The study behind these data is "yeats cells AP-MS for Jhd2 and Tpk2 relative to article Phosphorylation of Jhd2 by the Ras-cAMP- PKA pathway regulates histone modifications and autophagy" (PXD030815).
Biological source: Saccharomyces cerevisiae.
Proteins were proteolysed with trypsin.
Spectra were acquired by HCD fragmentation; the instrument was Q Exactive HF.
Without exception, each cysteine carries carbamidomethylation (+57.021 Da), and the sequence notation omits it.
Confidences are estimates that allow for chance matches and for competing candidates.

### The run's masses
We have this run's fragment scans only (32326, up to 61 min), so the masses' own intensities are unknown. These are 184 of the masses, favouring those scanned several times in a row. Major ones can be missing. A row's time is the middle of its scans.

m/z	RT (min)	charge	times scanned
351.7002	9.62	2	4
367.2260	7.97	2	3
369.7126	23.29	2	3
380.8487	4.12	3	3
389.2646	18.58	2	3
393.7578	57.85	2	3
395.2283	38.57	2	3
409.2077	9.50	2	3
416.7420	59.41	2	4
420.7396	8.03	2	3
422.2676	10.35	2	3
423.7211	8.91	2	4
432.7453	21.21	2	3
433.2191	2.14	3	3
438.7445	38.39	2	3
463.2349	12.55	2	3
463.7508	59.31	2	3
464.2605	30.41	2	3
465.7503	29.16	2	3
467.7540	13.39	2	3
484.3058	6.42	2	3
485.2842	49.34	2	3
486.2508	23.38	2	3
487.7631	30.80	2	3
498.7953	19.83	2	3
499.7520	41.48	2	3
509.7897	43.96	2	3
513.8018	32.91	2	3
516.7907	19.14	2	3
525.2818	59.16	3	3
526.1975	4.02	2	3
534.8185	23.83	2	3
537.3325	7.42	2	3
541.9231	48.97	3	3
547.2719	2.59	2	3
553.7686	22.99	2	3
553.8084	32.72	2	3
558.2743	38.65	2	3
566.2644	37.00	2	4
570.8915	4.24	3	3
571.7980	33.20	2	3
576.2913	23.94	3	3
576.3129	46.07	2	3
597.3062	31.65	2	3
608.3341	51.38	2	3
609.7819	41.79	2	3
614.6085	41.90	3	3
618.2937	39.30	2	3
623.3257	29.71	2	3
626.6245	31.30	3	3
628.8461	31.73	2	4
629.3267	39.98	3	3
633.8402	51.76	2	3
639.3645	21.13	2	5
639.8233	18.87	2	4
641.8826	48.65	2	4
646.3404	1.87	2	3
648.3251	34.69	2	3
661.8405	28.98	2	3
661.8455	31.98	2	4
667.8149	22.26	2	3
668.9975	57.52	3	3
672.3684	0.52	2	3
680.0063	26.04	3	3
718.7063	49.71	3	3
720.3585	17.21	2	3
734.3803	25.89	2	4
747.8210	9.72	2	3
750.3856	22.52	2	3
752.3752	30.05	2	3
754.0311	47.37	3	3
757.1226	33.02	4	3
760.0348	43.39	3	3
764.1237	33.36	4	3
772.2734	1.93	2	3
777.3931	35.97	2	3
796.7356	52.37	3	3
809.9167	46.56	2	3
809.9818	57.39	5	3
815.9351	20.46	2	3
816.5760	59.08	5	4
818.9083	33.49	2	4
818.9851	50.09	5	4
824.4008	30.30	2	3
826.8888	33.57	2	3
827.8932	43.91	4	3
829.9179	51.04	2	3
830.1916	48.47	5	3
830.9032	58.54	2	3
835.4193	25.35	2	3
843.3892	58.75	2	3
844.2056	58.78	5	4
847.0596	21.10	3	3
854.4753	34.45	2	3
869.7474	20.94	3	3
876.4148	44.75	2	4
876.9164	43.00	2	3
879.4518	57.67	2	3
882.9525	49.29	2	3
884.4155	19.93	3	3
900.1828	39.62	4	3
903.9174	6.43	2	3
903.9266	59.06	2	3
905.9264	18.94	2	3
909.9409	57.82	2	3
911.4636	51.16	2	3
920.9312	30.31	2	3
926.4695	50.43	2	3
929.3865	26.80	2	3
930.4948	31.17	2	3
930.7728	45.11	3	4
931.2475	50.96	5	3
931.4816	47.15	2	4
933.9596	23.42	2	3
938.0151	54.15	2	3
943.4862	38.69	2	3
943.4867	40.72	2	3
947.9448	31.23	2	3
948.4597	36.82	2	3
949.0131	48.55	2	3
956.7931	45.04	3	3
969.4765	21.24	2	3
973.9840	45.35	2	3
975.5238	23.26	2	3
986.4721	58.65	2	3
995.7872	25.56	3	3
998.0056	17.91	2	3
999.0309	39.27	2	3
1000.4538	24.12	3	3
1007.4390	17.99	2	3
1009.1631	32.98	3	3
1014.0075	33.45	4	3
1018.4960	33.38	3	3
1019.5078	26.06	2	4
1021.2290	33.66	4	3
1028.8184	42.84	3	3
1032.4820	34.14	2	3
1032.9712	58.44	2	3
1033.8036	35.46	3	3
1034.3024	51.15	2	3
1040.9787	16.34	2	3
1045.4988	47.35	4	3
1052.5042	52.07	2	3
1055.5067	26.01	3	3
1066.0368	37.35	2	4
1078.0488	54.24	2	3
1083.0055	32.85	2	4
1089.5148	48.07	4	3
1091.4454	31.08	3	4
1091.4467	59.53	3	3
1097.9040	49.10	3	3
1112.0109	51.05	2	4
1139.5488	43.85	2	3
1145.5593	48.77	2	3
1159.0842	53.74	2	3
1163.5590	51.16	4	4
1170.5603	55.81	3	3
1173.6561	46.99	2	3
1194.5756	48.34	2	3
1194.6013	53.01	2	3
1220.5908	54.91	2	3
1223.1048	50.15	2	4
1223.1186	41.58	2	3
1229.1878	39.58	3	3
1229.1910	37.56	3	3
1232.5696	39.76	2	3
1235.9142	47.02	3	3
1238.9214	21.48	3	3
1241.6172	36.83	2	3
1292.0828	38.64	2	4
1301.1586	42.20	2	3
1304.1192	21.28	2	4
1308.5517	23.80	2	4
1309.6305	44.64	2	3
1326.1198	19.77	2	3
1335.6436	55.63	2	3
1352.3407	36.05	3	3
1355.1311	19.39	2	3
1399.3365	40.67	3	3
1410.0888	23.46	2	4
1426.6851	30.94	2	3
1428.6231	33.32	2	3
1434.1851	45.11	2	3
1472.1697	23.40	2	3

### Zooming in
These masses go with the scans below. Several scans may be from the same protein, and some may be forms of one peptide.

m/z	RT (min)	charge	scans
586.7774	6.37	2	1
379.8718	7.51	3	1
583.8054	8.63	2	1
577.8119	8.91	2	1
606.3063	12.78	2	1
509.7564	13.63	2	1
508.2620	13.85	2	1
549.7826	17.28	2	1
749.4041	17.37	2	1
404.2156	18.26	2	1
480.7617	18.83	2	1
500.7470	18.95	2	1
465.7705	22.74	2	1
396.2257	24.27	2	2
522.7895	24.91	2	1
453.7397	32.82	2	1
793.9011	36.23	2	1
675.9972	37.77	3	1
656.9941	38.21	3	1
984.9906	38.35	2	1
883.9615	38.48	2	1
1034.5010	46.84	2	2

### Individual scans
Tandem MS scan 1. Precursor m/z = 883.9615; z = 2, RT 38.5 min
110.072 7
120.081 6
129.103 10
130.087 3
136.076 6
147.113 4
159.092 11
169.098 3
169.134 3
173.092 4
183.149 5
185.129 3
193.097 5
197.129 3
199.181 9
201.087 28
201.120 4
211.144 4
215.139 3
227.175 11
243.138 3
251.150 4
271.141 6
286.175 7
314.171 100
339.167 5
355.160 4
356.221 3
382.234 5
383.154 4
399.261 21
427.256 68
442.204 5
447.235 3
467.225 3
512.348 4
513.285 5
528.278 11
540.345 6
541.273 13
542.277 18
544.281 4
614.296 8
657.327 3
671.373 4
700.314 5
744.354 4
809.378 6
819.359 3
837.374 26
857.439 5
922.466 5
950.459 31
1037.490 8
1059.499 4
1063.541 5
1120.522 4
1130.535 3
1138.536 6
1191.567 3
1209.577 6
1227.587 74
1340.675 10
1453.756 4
Best candidate: AEIIIPASDLSEHISTA
Probability: 0.99
Peak labels: 314.17 = b3, 1227.59 = y12, 427.26 = b4, 201.09 = b2, 399.26 = a4, 528.28 = y5, 227.18 = II internal, 1340.68 = y13, 199.18 = II-CO internal, 614.30 = y12++, 286.18 = a3, 110.07 = Imm-H, 1209.58 = y12-H2O, 540.35 = b5, 183.15 = IP-CO internal, 857.44 = y8, 173.09 = a2, 1059.50 = y10, 512.35 = a5, 744.35 = y7, 211.14 = IP internal, 1453.76 = y14, 251.15 = HI internal, 1130.54 = y11, 169.10 = PA internal, 467.23 = LSEH internal, 356.22 = EII internal, 657.33 = y6

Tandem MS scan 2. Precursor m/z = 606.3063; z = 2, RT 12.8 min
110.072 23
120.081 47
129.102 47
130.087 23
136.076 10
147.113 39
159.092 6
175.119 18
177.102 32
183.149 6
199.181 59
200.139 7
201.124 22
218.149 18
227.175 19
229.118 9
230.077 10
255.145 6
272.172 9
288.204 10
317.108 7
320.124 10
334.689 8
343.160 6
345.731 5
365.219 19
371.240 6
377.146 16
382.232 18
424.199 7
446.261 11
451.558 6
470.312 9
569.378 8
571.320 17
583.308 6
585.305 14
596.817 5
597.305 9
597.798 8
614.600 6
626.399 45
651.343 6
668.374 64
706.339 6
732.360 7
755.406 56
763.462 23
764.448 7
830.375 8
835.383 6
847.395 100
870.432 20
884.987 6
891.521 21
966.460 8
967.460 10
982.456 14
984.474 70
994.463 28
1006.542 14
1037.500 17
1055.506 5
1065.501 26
Best candidate: RPTTEFDFAK
Probability: 0.99
Peak labels: 847.40 = b7, 129.10 = y1-H2O, 120.08 = Imm-F, 147.11 = y1, 994.46 = b8, 1065.50 = b9, 130.09 = y1-NH3, 201.12 = y2-NH3, 365.22 = y3, 218.15 = y2, 1037.50 = y9-H2O, 585.31 = b5, 597.31 = parent-H2O++, 830.38 = b7-NH3, 597.80 = parent-NH3++, 200.14 = y2-H2O, 424.20 = b7++, 1055.51 = y9

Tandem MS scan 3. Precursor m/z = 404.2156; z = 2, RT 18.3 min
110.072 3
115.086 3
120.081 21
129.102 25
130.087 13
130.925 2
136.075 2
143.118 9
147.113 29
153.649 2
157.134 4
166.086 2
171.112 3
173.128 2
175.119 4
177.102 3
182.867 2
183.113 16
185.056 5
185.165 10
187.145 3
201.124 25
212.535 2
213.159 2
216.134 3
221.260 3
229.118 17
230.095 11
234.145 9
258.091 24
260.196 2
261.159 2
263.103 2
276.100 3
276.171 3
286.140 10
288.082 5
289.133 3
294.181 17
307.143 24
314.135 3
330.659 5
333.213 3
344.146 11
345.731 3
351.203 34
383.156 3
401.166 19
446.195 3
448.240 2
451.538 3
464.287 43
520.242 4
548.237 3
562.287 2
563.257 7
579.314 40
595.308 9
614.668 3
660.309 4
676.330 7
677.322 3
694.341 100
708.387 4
Best candidate: LDDLGFK
Probability: 0.99
Peak labels: 694.34 = y6, 464.29 = y4, 579.31 = y5, 351.20 = y3, 147.11 = y1, 129.10 = y1-H2O, 201.12 = a2, 120.08 = Imm-F, 401.17 = DDLG internal, 294.18 = y2, 229.12 = b2, 130.09 = y1-NH3, 344.15 = b3, 286.14 = DLG internal, 143.12 = LG-CO internal, 676.33 = y6-H2O, 276.17 = y2-H2O, 171.11 = LG internal, 562.29 = y5-NH3

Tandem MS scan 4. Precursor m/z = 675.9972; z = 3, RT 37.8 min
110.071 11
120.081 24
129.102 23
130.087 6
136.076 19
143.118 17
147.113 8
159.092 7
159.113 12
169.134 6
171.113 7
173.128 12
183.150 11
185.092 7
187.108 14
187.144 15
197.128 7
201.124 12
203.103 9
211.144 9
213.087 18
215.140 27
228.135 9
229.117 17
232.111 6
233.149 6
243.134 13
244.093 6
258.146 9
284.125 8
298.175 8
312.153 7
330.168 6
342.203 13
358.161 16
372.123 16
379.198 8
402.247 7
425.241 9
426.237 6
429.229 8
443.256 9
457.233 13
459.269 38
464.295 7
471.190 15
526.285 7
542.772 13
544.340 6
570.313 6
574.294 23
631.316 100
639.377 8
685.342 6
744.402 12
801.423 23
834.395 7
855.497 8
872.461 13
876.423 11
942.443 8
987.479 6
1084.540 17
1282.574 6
Best candidate: LEDVLDQEPDAGLGN[Deamidated]GGLGR
Probability: 0.99
Peak labels: 631.32 = y7, 459.27 = y5, 215.14 = a2, 574.29 = y6, 801.42 = y9, 213.09 = PD internal, 229.12 = LD internal, 1084.54 = y12, 143.12 = GL-CO internal, 358.16 = b3, 243.13 = b2, 457.23 = b4, 872.46 = y10, 542.77 = y12++, 201.12 = LD-CO internal, 744.40 = y8, 228.14 = GLG internal, 284.13 = PDA internal, 942.44 = b8, 171.11 = GL internal, 185.09 = PD-CO internal, 402.25 = y4, 244.09 = DQ internal, 330.17 = a3, 685.34 = b6, 987.48 = y11, 1282.57 = b12, 570.31 = b5

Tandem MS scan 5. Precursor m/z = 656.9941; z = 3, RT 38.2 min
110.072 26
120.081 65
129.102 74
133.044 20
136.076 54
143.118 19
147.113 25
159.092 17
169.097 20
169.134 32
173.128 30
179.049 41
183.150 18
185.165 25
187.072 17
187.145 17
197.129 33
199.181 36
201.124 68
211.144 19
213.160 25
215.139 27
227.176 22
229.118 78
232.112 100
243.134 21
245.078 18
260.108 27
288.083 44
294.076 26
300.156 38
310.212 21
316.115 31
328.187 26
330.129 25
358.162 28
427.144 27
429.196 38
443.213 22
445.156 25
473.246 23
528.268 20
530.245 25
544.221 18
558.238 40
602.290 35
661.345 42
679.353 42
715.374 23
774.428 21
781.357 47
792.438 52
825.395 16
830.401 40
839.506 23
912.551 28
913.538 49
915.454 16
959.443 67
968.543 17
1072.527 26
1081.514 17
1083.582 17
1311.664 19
Best candidate: CVADIVNNDESIEHLLK
Probability: 0.90
Peak labels: 232.11 = a2, 129.10 = y1-H2O, 260.11 = b2, 110.07 = Imm-H, 147.11 = y1, 839.51 = y7, 133.04 = a1, 1311.66 = y11, 968.54 = y8, 1083.58 = y9, 187.15 = y3++

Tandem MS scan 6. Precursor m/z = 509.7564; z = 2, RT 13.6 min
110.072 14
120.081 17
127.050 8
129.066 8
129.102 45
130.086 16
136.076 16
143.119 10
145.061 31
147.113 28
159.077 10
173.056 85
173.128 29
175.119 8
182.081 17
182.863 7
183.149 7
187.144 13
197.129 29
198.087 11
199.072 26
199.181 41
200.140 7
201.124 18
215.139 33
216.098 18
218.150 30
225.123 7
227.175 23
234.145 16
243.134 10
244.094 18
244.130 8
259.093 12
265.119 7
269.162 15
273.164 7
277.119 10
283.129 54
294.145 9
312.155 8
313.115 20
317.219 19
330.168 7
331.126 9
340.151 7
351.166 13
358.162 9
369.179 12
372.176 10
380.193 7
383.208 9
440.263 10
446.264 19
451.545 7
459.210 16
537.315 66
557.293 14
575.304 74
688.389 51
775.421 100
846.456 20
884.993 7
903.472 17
Best candidate: N[Deamidated]GASIEEVAK
Probability: 0.99
Peak labels: 775.42 = y7, 173.06 = b2, 575.30 = y5, 688.39 = y6, 129.10 = y1-H2O, 215.14 = IE-CO internal, 145.06 = a2, 218.15 = y2, 147.11 = y1, 313.12 = b4-H2O, 846.46 = y8, 446.26 = y4, 317.22 = y3, 201.12 = y2-NH3, 216.10 = a3, 244.09 = b3, 903.47 = y9, 459.21 = SIEE internal, 130.09 = y1-NH3, 557.29 = y5-H2O, 259.09 = EE internal, 372.18 = IEE internal, 243.13 = IE internal, 159.08 = AS internal, 331.13 = b4, 358.16 = EEV internal, 312.16 = SIE-H2O internal, 129.07 = GA internal, 200.14 = y2-H2O, 340.15 = EEV-H2O internal, 225.12 = IE-H2O internal, 330.17 = SIE internal

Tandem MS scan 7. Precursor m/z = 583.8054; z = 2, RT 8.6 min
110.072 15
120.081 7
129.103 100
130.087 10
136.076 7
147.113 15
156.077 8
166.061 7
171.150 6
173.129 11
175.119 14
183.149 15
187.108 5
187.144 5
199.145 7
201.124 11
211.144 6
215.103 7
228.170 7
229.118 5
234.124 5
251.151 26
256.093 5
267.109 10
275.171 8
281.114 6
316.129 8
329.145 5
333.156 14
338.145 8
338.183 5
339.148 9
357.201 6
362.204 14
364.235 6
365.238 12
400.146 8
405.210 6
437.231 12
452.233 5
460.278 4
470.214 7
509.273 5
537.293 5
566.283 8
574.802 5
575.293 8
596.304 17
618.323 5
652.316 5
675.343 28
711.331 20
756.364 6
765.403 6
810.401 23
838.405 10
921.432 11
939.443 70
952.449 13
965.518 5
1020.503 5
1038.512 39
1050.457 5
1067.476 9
Best candidate: KVEVDSFSGAK
Probability: 0.99
Peak labels: 129.10 = y1-H2O, 939.44 = y9, 1038.51 = y10, 810.40 = y8, 711.33 = y7, 596.30 = y6, 147.11 = y1, 362.20 = y4, 201.12 = y2-NH3, 921.43 = y9-H2O, 130.09 = y1-NH3, 575.29 = parent-NH3++, 275.17 = y3, 228.17 = b2, 120.08 = Imm-F, 211.14 = b2-NH3, 574.80 = parent-H2O++, 1020.50 = b10, 509.27 = y5

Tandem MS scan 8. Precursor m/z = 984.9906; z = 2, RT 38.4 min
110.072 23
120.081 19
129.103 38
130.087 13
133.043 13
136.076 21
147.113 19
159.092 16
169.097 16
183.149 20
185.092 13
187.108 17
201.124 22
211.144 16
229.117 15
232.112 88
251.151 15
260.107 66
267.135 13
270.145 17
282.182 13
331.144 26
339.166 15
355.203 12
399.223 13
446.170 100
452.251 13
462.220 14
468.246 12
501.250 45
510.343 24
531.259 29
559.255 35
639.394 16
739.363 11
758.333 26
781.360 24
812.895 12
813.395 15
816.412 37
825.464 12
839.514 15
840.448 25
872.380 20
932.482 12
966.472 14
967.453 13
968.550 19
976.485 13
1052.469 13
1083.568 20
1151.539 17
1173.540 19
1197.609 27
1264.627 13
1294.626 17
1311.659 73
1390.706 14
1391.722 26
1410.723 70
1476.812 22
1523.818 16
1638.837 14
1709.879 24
The same neutral mass as scan 5, at another charge and at about the same time. Recurring here: that scan's b2, y1, y8, y9 and y11.
Best candidate: CVADIVNNDESIEHLLK
Probability: 0.99
Peak labels: 446.17 = b4, 232.11 = a2, 1311.66 = y11, 1410.72 = y12, 260.11 = b2, 129.10 = y1-H2O, 559.26 = b5, 531.26 = a5, 1197.61 = y10, 331.14 = b3, 1709.88 = y15, 510.34 = y4, 110.07 = Imm-H, 201.12 = SI internal, 1083.57 = y9, 968.55 = y8, 147.11 = y1, 1294.63 = y11-NH3, 1523.82 = y13, 229.12 = DI internal, 251.15 = HL internal, 1638.84 = y14, 133.04 = a1, 399.22 = VADI internal, 130.09 = y1-NH3, 976.49 = parent-NH3++

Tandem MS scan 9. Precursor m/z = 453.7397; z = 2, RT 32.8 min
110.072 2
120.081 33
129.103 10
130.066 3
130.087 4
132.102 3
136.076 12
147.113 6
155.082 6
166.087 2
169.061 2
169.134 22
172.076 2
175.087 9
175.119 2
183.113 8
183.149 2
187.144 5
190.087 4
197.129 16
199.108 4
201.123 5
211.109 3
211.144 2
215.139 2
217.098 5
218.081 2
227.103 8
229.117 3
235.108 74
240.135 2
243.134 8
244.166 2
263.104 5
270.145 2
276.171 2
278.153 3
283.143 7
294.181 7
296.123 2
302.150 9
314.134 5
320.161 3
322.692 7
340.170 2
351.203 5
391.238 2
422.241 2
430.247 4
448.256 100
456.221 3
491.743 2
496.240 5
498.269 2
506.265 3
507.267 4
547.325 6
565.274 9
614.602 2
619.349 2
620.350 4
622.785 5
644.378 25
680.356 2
Best candidate: DFPVPGFK
Probability: 0.99
Peak labels: 448.26 = y4, 235.11 = a2, 120.08 = Imm-F, 644.38 = y6, 169.13 = PV-CO internal, 197.13 = PV internal, 129.10 = y1-H2O, 302.15 = PGF internal, 322.69 = y6++, 294.18 = y2, 147.11 = y1, 155.08 = PG internal, 547.33 = y5, 351.20 = y3, 263.10 = b2, 430.25 = y4-H2O, 130.09 = y1-NH3, 276.17 = y2-H2O, 498.27 = PVPGF internal

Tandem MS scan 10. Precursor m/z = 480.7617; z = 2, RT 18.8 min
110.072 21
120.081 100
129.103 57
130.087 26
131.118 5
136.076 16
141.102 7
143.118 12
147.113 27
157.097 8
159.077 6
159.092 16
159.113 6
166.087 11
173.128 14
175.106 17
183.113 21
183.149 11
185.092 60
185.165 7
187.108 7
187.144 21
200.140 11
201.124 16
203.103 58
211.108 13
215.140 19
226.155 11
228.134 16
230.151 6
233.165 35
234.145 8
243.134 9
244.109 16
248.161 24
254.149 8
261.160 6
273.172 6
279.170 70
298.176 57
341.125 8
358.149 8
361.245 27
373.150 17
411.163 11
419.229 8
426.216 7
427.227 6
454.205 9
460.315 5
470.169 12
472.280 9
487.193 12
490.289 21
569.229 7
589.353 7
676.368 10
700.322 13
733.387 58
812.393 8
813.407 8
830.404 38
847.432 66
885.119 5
Best candidate: INGWELTK
Probability: 0.99
Peak labels: 847.43 = y7, 733.39 = y6, 129.10 = y1-H2O, 830.40 = y7-NH3, 147.11 = y1, 361.25 = y3, 130.09 = y1-NH3, 248.16 = y2, 490.29 = y4, 373.15 = GWE internal, 159.09 = Imm-W, 228.13 = b2, 211.11 = b2-NH3, 487.19 = NGWE internal, 200.14 = a2, 676.37 = y5, 472.28 = y4-H2O, 454.21 = b4-NH3, 358.15 = NGW internal, 230.15 = y2-H2O

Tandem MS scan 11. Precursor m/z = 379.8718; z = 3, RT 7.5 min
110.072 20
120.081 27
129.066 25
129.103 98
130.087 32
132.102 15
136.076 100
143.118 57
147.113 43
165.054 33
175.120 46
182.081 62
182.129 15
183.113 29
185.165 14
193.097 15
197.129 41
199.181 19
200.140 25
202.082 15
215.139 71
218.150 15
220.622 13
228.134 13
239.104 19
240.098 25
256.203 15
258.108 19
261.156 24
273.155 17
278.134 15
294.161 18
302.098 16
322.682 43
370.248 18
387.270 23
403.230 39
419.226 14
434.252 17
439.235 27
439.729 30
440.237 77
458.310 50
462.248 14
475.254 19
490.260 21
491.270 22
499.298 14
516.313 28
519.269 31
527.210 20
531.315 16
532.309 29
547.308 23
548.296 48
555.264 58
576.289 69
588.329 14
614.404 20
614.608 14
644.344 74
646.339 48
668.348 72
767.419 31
Best candidate: LEQVLDHQR
Probability: 0.99
Peak labels: 440.24 = y3, 668.35 = y5, 215.14 = a2, 555.26 = y4, 175.12 = y1, 767.42 = y6, 439.73 = y7-NH3++, 439.24 = y7-H2O++, 110.07 = Imm-H, 278.13 = y4++, 220.62 = y3++

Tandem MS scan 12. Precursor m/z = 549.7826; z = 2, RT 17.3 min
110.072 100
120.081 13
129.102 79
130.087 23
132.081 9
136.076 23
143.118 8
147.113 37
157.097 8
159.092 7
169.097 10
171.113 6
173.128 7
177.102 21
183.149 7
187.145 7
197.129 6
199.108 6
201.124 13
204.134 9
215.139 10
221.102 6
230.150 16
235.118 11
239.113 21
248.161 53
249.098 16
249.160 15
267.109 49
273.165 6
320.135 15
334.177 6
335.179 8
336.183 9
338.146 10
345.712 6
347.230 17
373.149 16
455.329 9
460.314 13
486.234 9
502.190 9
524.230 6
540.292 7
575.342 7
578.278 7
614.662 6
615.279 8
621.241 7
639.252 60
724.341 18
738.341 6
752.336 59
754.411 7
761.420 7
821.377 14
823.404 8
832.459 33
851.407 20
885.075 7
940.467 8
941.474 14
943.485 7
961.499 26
Best candidate: HEAWDIVTK
Probability: 0.99
Peak labels: 110.07 = Imm-H, 129.10 = y1-H2O, 639.25 = b5, 752.34 = b6, 248.16 = y2, 267.11 = b2, 147.11 = y1, 832.46 = y7, 961.50 = y8, 130.09 = y1-NH3, 239.11 = a2, 851.41 = b7, 724.34 = a6, 347.23 = y3, 249.10 = b2-H2O, 373.15 = AWD internal, 230.15 = y2-H2O, 460.31 = y4, 201.12 = VT internal, 338.15 = b3, 486.23 = AWDI internal, 502.19 = EAWD internal, 621.24 = b5-H2O, 173.13 = VT-CO internal, 761.42 = y6, 159.09 = Imm-W, 575.34 = y5, 943.49 = y8-H2O, 524.23 = b4

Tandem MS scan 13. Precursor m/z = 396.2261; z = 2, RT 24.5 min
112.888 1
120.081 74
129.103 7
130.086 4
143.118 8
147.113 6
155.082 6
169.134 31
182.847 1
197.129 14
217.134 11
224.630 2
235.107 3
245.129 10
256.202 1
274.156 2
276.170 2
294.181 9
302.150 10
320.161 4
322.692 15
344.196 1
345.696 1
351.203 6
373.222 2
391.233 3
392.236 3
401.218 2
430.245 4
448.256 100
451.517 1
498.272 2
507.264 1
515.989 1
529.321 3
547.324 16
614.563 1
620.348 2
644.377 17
Relative to scan 9, the neutral mass is about 115.03 Da lighter. The peaks in common include scan 9's y1, y2, y3, y4, y5, y6 and y6++.
Best candidate: FPVPGFK
Probability: 0.99
Peak labels: 448.26 = y4, 120.08 = Imm-F, 169.13 = PV-CO internal, 644.38 = y6, 547.32 = y5, 322.69 = y6++, 197.13 = PV internal, 217.13 = a2, 245.13 = b2, 302.15 = PGF internal, 294.18 = y2, 129.10 = y1-H2O, 351.20 = y3, 155.08 = PG internal, 147.11 = y1, 430.25 = y4-H2O, 130.09 = y1-NH3, 224.63 = y4++, 498.27 = b5, 276.17 = y2-H2O, 401.22 = VPGF internal, 344.20 = b3

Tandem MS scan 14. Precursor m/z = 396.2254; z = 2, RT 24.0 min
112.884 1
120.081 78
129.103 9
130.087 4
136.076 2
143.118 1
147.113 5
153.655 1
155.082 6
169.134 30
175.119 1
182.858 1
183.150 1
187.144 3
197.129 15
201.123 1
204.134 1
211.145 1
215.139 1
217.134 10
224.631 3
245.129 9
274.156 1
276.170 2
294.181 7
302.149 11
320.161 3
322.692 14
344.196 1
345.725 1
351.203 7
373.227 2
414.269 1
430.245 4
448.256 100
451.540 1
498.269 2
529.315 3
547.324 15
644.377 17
Same precursor as scan 13. Shared peaks include that scan's y1, y2, y3, y4, y4++, y5, y6 and y6++.
Best candidate: FPVPGFK
Probability: 0.99
Peak labels: 448.26 = y4, 120.08 = Imm-F, 169.13 = PV-CO internal, 644.38 = y6, 197.13 = PV internal, 547.32 = y5, 322.69 = y6++, 302.15 = PGF internal, 217.13 = a2, 129.10 = y1-H2O, 245.13 = b2, 351.20 = y3, 294.18 = y2, 155.08 = PG internal, 147.11 = y1, 430.25 = y4-H2O, 130.09 = y1-NH3, 224.63 = y4++, 498.27 = b5, 276.17 = y2-H2O, 344.20 = b3

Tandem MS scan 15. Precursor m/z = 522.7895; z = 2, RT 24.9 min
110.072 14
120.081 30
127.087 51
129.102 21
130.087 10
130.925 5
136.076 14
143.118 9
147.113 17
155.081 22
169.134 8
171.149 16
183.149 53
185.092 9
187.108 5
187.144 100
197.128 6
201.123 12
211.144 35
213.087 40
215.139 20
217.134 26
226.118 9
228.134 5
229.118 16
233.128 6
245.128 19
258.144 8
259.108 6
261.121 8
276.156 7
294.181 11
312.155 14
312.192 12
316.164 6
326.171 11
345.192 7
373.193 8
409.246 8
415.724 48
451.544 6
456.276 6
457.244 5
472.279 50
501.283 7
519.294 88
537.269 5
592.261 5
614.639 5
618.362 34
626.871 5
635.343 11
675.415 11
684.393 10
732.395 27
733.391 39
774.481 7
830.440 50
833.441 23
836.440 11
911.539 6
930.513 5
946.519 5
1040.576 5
Best candidate: TLPDVPGAFK
Probability: 0.99
Peak labels: 187.14 = a2, 519.29 = y5, 183.15 = LP-CO internal, 127.09 = PG-CO internal, 830.44 = y8, 415.72 = y8++, 213.09 = PD internal, 733.39 = y7, 211.14 = LP internal, 618.36 = y6, 120.08 = Imm-F, 155.08 = PG internal, 129.10 = y1-H2O, 215.14 = b2, 147.11 = y1, 312.16 = PDV internal, 312.19 = b3, 294.18 = y2, 326.17 = LPD internal, 130.09 = y1-NH3, 185.09 = PD-CO internal, 226.12 = PGA internal, 197.13 = b2-H2O, 537.27 = PDVPGA internal

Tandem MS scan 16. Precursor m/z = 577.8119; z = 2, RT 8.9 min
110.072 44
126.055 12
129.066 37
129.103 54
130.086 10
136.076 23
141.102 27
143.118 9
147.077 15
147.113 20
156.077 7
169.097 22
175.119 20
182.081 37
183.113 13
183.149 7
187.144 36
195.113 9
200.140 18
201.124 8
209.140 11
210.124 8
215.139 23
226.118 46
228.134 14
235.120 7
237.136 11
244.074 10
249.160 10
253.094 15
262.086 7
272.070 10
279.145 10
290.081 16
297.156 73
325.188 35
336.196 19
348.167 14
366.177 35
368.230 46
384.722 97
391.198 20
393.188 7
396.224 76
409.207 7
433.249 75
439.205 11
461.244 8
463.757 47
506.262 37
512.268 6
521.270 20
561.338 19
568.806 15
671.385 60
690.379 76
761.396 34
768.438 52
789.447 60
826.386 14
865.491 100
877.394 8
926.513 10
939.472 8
Best candidate: IDHVETTLAR
Probability: 0.99
Peak labels: 690.38 = y6, 789.45 = y7, 463.76 = y8++, 110.07 = Imm-H, 366.18 = b3, 521.27 = y9++, 175.12 = y1, 561.34 = y5, 568.81 = parent-H2O++, 926.51 = y8, 201.12 = a2, 512.27 = y9-H2O++

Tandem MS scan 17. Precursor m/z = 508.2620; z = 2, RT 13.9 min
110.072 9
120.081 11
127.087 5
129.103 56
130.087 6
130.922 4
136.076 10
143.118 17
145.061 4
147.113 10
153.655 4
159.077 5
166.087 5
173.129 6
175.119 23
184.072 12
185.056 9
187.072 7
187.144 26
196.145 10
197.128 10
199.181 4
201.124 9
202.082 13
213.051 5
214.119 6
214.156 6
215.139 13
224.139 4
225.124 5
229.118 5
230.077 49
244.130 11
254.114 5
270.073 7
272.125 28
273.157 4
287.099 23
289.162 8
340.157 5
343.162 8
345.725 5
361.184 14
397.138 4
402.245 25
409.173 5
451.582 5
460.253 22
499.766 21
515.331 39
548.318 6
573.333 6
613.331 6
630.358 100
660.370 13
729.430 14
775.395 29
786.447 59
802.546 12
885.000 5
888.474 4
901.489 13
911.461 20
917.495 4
Best candidate: NDGVDIINR
Probability: 0.99
Peak labels: 630.36 = y5, 786.45 = y7, 230.08 = b2, 515.33 = y4, 272.13 = DGV internal, 402.25 = y3, 175.12 = y1, 287.10 = b3, 729.43 = y6, 202.08 = a2, 201.12 = DI-CO internal, 289.16 = y2, 270.07 = b3-NH3, 613.33 = y5-NH3, 213.05 = b2-NH3, 229.12 = DI internal

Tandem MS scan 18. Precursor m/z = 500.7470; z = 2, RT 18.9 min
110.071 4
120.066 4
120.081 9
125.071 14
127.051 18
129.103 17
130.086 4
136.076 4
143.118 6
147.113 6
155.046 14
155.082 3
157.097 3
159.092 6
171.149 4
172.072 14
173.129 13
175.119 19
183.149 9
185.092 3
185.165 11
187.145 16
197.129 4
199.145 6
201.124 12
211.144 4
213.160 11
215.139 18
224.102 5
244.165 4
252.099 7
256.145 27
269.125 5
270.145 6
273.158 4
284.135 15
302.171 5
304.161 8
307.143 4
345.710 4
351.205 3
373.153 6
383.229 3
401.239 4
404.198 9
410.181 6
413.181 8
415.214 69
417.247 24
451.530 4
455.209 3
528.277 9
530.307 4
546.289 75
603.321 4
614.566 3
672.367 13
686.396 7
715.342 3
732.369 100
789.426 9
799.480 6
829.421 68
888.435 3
Best candidate: GNPWEIER
Probability: 0.99
Peak labels: 732.37 = y5, 546.29 = y4, 415.21 = y6++, 829.42 = y6, 417.25 = y3, 175.12 = y1, 155.05 = b2-NH3, 172.07 = b2, 528.28 = y4-H2O, 413.18 = PWE internal, 304.16 = y2, 252.10 = b3-NH3, 159.09 = Imm-W, 269.13 = b3, 715.34 = y5-NH3, 455.21 = b4

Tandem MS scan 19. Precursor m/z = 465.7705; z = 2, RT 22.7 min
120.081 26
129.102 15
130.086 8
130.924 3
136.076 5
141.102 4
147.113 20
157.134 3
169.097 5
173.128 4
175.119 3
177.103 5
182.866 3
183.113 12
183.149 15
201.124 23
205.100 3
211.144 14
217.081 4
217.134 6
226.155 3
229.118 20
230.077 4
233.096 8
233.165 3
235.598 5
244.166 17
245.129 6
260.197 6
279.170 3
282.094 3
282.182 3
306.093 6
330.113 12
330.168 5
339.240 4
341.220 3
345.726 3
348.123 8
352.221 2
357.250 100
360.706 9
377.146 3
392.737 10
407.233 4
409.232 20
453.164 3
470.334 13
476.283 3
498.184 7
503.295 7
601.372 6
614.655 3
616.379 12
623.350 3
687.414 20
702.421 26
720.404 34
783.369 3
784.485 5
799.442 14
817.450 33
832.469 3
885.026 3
Best candidate: IDTMIPLK
Probability: 0.99
Peak labels: 357.25 = y3, 817.45 = y7, 702.42 = y6, 201.12 = a2, 147.11 = y1, 229.12 = b2, 409.23 = y7++, 129.10 = y1-H2O, 183.15 = IP-CO internal, 799.44 = y7-H2O, 211.14 = IP internal, 470.33 = y4, 330.11 = DTM-H2O internal, 348.12 = DTM internal, 233.10 = TM internal, 130.09 = y1-NH3, 601.37 = y5, 260.20 = y2, 330.17 = b3, 339.24 = y3-H2O, 217.08 = DT internal, 205.10 = TM-CO internal

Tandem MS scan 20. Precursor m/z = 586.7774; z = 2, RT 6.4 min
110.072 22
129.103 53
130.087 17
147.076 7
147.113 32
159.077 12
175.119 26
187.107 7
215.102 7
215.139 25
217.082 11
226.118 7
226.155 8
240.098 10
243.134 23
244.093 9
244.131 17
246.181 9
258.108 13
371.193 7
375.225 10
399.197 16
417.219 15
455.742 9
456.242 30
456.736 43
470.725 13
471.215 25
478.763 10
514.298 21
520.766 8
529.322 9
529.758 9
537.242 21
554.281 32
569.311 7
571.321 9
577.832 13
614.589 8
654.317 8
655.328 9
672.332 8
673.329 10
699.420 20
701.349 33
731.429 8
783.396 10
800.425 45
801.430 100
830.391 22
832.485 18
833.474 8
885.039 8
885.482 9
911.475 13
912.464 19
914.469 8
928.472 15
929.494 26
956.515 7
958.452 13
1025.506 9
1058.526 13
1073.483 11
Best candidate: VDQEFHNQR
Probability: 0.99
Peak labels: 701.35 = y5, 554.28 = y4, 175.12 = y1, 471.22 = y7-NH3++, 110.07 = Imm-H, 830.39 = y6, 537.24 = y8++, 417.22 = y3, 958.45 = y7, 470.73 = y7-H2O++, 1073.48 = y8, 187.11 = a2, 215.10 = b2

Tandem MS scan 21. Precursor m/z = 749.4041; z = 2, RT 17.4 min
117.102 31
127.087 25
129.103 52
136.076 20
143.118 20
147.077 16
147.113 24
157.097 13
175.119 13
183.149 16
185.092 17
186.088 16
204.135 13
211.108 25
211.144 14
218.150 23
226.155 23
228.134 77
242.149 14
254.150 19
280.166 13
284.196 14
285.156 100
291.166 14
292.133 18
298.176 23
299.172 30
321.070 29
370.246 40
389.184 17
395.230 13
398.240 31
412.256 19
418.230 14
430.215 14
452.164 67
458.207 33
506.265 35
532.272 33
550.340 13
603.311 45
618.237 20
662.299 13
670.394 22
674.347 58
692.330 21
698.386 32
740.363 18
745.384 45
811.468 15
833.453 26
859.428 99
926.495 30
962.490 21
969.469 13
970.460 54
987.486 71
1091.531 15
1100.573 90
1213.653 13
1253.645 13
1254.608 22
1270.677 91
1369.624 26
Best candidate: VQGLLQNAAANAEAK
Probability: 0.99
Peak labels: 285.16 = b3, 859.43 = y9, 1270.68 = y13, 1100.57 = y11, 228.13 = b2, 987.49 = y10, 674.35 = y7, 970.46 = y10-NH3, 129.10 = y1-H2O, 603.31 = y6, 745.38 = y8, 370.25 = a4, 532.27 = y5, 398.24 = b4, 299.17 = QGL internal, 211.11 = b2-NH3, 147.11 = y1, 218.15 = y2, 412.26 = QGLL internal, 186.09 = QG internal, 242.15 = LQ internal, 418.23 = y4, 284.20 = GLL internal, 430.22 = y9++, 969.47 = y10-H2O, 1213.65 = y12, 1253.65 = y13-NH3

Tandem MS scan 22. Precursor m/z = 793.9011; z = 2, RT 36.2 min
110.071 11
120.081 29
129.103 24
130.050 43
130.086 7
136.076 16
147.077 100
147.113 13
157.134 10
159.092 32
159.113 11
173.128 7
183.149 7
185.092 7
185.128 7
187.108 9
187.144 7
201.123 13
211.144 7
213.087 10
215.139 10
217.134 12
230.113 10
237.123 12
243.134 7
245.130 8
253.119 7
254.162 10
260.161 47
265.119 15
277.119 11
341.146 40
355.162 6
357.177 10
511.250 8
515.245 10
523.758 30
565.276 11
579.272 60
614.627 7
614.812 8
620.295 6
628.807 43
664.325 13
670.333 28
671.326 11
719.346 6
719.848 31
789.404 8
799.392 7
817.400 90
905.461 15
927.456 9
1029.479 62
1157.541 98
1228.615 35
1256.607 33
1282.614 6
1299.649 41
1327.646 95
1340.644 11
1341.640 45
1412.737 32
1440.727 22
Best candidate: RPWTEFPDQVAIQ
Probability: 0.99
Peak labels: 147.08 = y1, 1157.54 = b9, 1327.65 = b11, 817.40 = b6, 1029.48 = b8, 579.27 = b9++, 260.16 = y2, 628.81 = b10++, 130.05 = y1-NH3, 1299.65 = a11, 341.15 = PDQ internal, 1228.62 = a10, 1256.61 = b10, 159.09 = Imm-W, 1412.74 = a12, 120.08 = Imm-F, 670.33 = b5, 1440.73 = b12, 664.33 = b11++, 217.13 = FP-CO internal, 277.12 = EF internal, 213.09 = PD internal, 515.25 = b8++, 254.16 = b2, 157.13 = AI-CO internal, 245.13 = FP internal, 789.40 = a6, 511.25 = PDQVA internal, 185.13 = AI internal, 799.39 = b6-H2O, 243.13 = y2-NH3, 185.09 = PD-CO internal, 620.30 = b10-NH3++

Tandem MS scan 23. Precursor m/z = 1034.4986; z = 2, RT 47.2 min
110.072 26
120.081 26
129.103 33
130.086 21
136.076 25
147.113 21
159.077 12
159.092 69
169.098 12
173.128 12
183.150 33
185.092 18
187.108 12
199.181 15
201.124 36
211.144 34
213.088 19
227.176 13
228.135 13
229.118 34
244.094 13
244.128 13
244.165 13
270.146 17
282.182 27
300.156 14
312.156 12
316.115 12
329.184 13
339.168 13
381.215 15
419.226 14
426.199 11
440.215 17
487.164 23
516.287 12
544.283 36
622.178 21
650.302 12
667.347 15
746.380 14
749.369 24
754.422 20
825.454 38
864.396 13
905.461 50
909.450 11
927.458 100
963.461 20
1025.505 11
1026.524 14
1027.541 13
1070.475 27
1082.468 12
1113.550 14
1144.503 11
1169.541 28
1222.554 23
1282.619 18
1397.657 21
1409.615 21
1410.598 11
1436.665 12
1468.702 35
Best candidate: LINCVADIVNNDESIEHL
Probability: 0.75
Peak labels: 1468.70 = y13, 1169.54 = y10, 1070.48 = y9, 110.07 = Imm-H, 1397.66 = y12, 1282.62 = y11, 199.18 = a2, 864.40 = y15++, 227.18 = b2, 1025.51 = parent-H2O++

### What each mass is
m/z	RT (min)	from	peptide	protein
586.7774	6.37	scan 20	VDQEFHNQR	GPH1
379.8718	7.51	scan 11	LEQVLDHQR	RPL17A
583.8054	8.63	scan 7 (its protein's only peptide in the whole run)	KVEVDSFSGAK	RPL24B (rests on one peptide)
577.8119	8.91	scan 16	IDHVETTLAR	GPH1
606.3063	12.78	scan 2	RPTTEFDFAK	GPH1
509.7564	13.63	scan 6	N[Deamidated]GASIEEVAK	GPH1
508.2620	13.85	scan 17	NDGVDIINR	GPH1
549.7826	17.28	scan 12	HEAWDIVTK	GPH1
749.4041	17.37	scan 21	VQGLLQNAAANAEAK	RPL17A (or a close relative)
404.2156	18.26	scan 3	LDDLGFK	GPH1
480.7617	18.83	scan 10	INGWELTK	RPL17A (or a close relative)
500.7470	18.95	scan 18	GNPWEIER	GPH1
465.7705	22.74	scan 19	IDTMIPLK	GPH1
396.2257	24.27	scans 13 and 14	FPVPGFK	GPH1
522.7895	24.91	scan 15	TLPDVPGAFK	ILV1
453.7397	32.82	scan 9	DFPVPGFK	GPH1
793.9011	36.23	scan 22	RPWTEFPDQVAIQ	GPH1
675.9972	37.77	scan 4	LEDVLDQEPDAGLGN[Deamidated]GGLGR	GPH1
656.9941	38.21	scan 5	CVADIVNNDESIEHLLK	GPH1
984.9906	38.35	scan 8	CVADIVNNDESIEHLLK	GPH1
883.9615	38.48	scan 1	AEIIIPASDLSEHISTA	GPH1
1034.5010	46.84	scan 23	LINCVADIVNNDESIEHL (uncertain)	GPH1, if the peptide is right

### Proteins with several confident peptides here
- Scans 1, 2, 3, 4, 5, 6, 8, 9, 12, 13, 14, 16, 17, 18, 19, 20 and 22: 15 peptides of Glycogen phosphorylase (GPH1, P06738). These scans cover residues 41-48, 72-81, 165-191, 239-246, 286-293, 306-315, 375-387, 413-421, 609-617, 658-667, 696-712, 724-740 and 857-865 of its 902 residues. Scan 23 may belong here too.
- Scans 10, 11 and 21: 3 peptides of Large ribosomal subunit protein uL22A (RPL17A, P05740). These scans cover residues 36-43, 48-56 and 91-105 of its 184 residues. 2 of the peptides could also come from a close relative.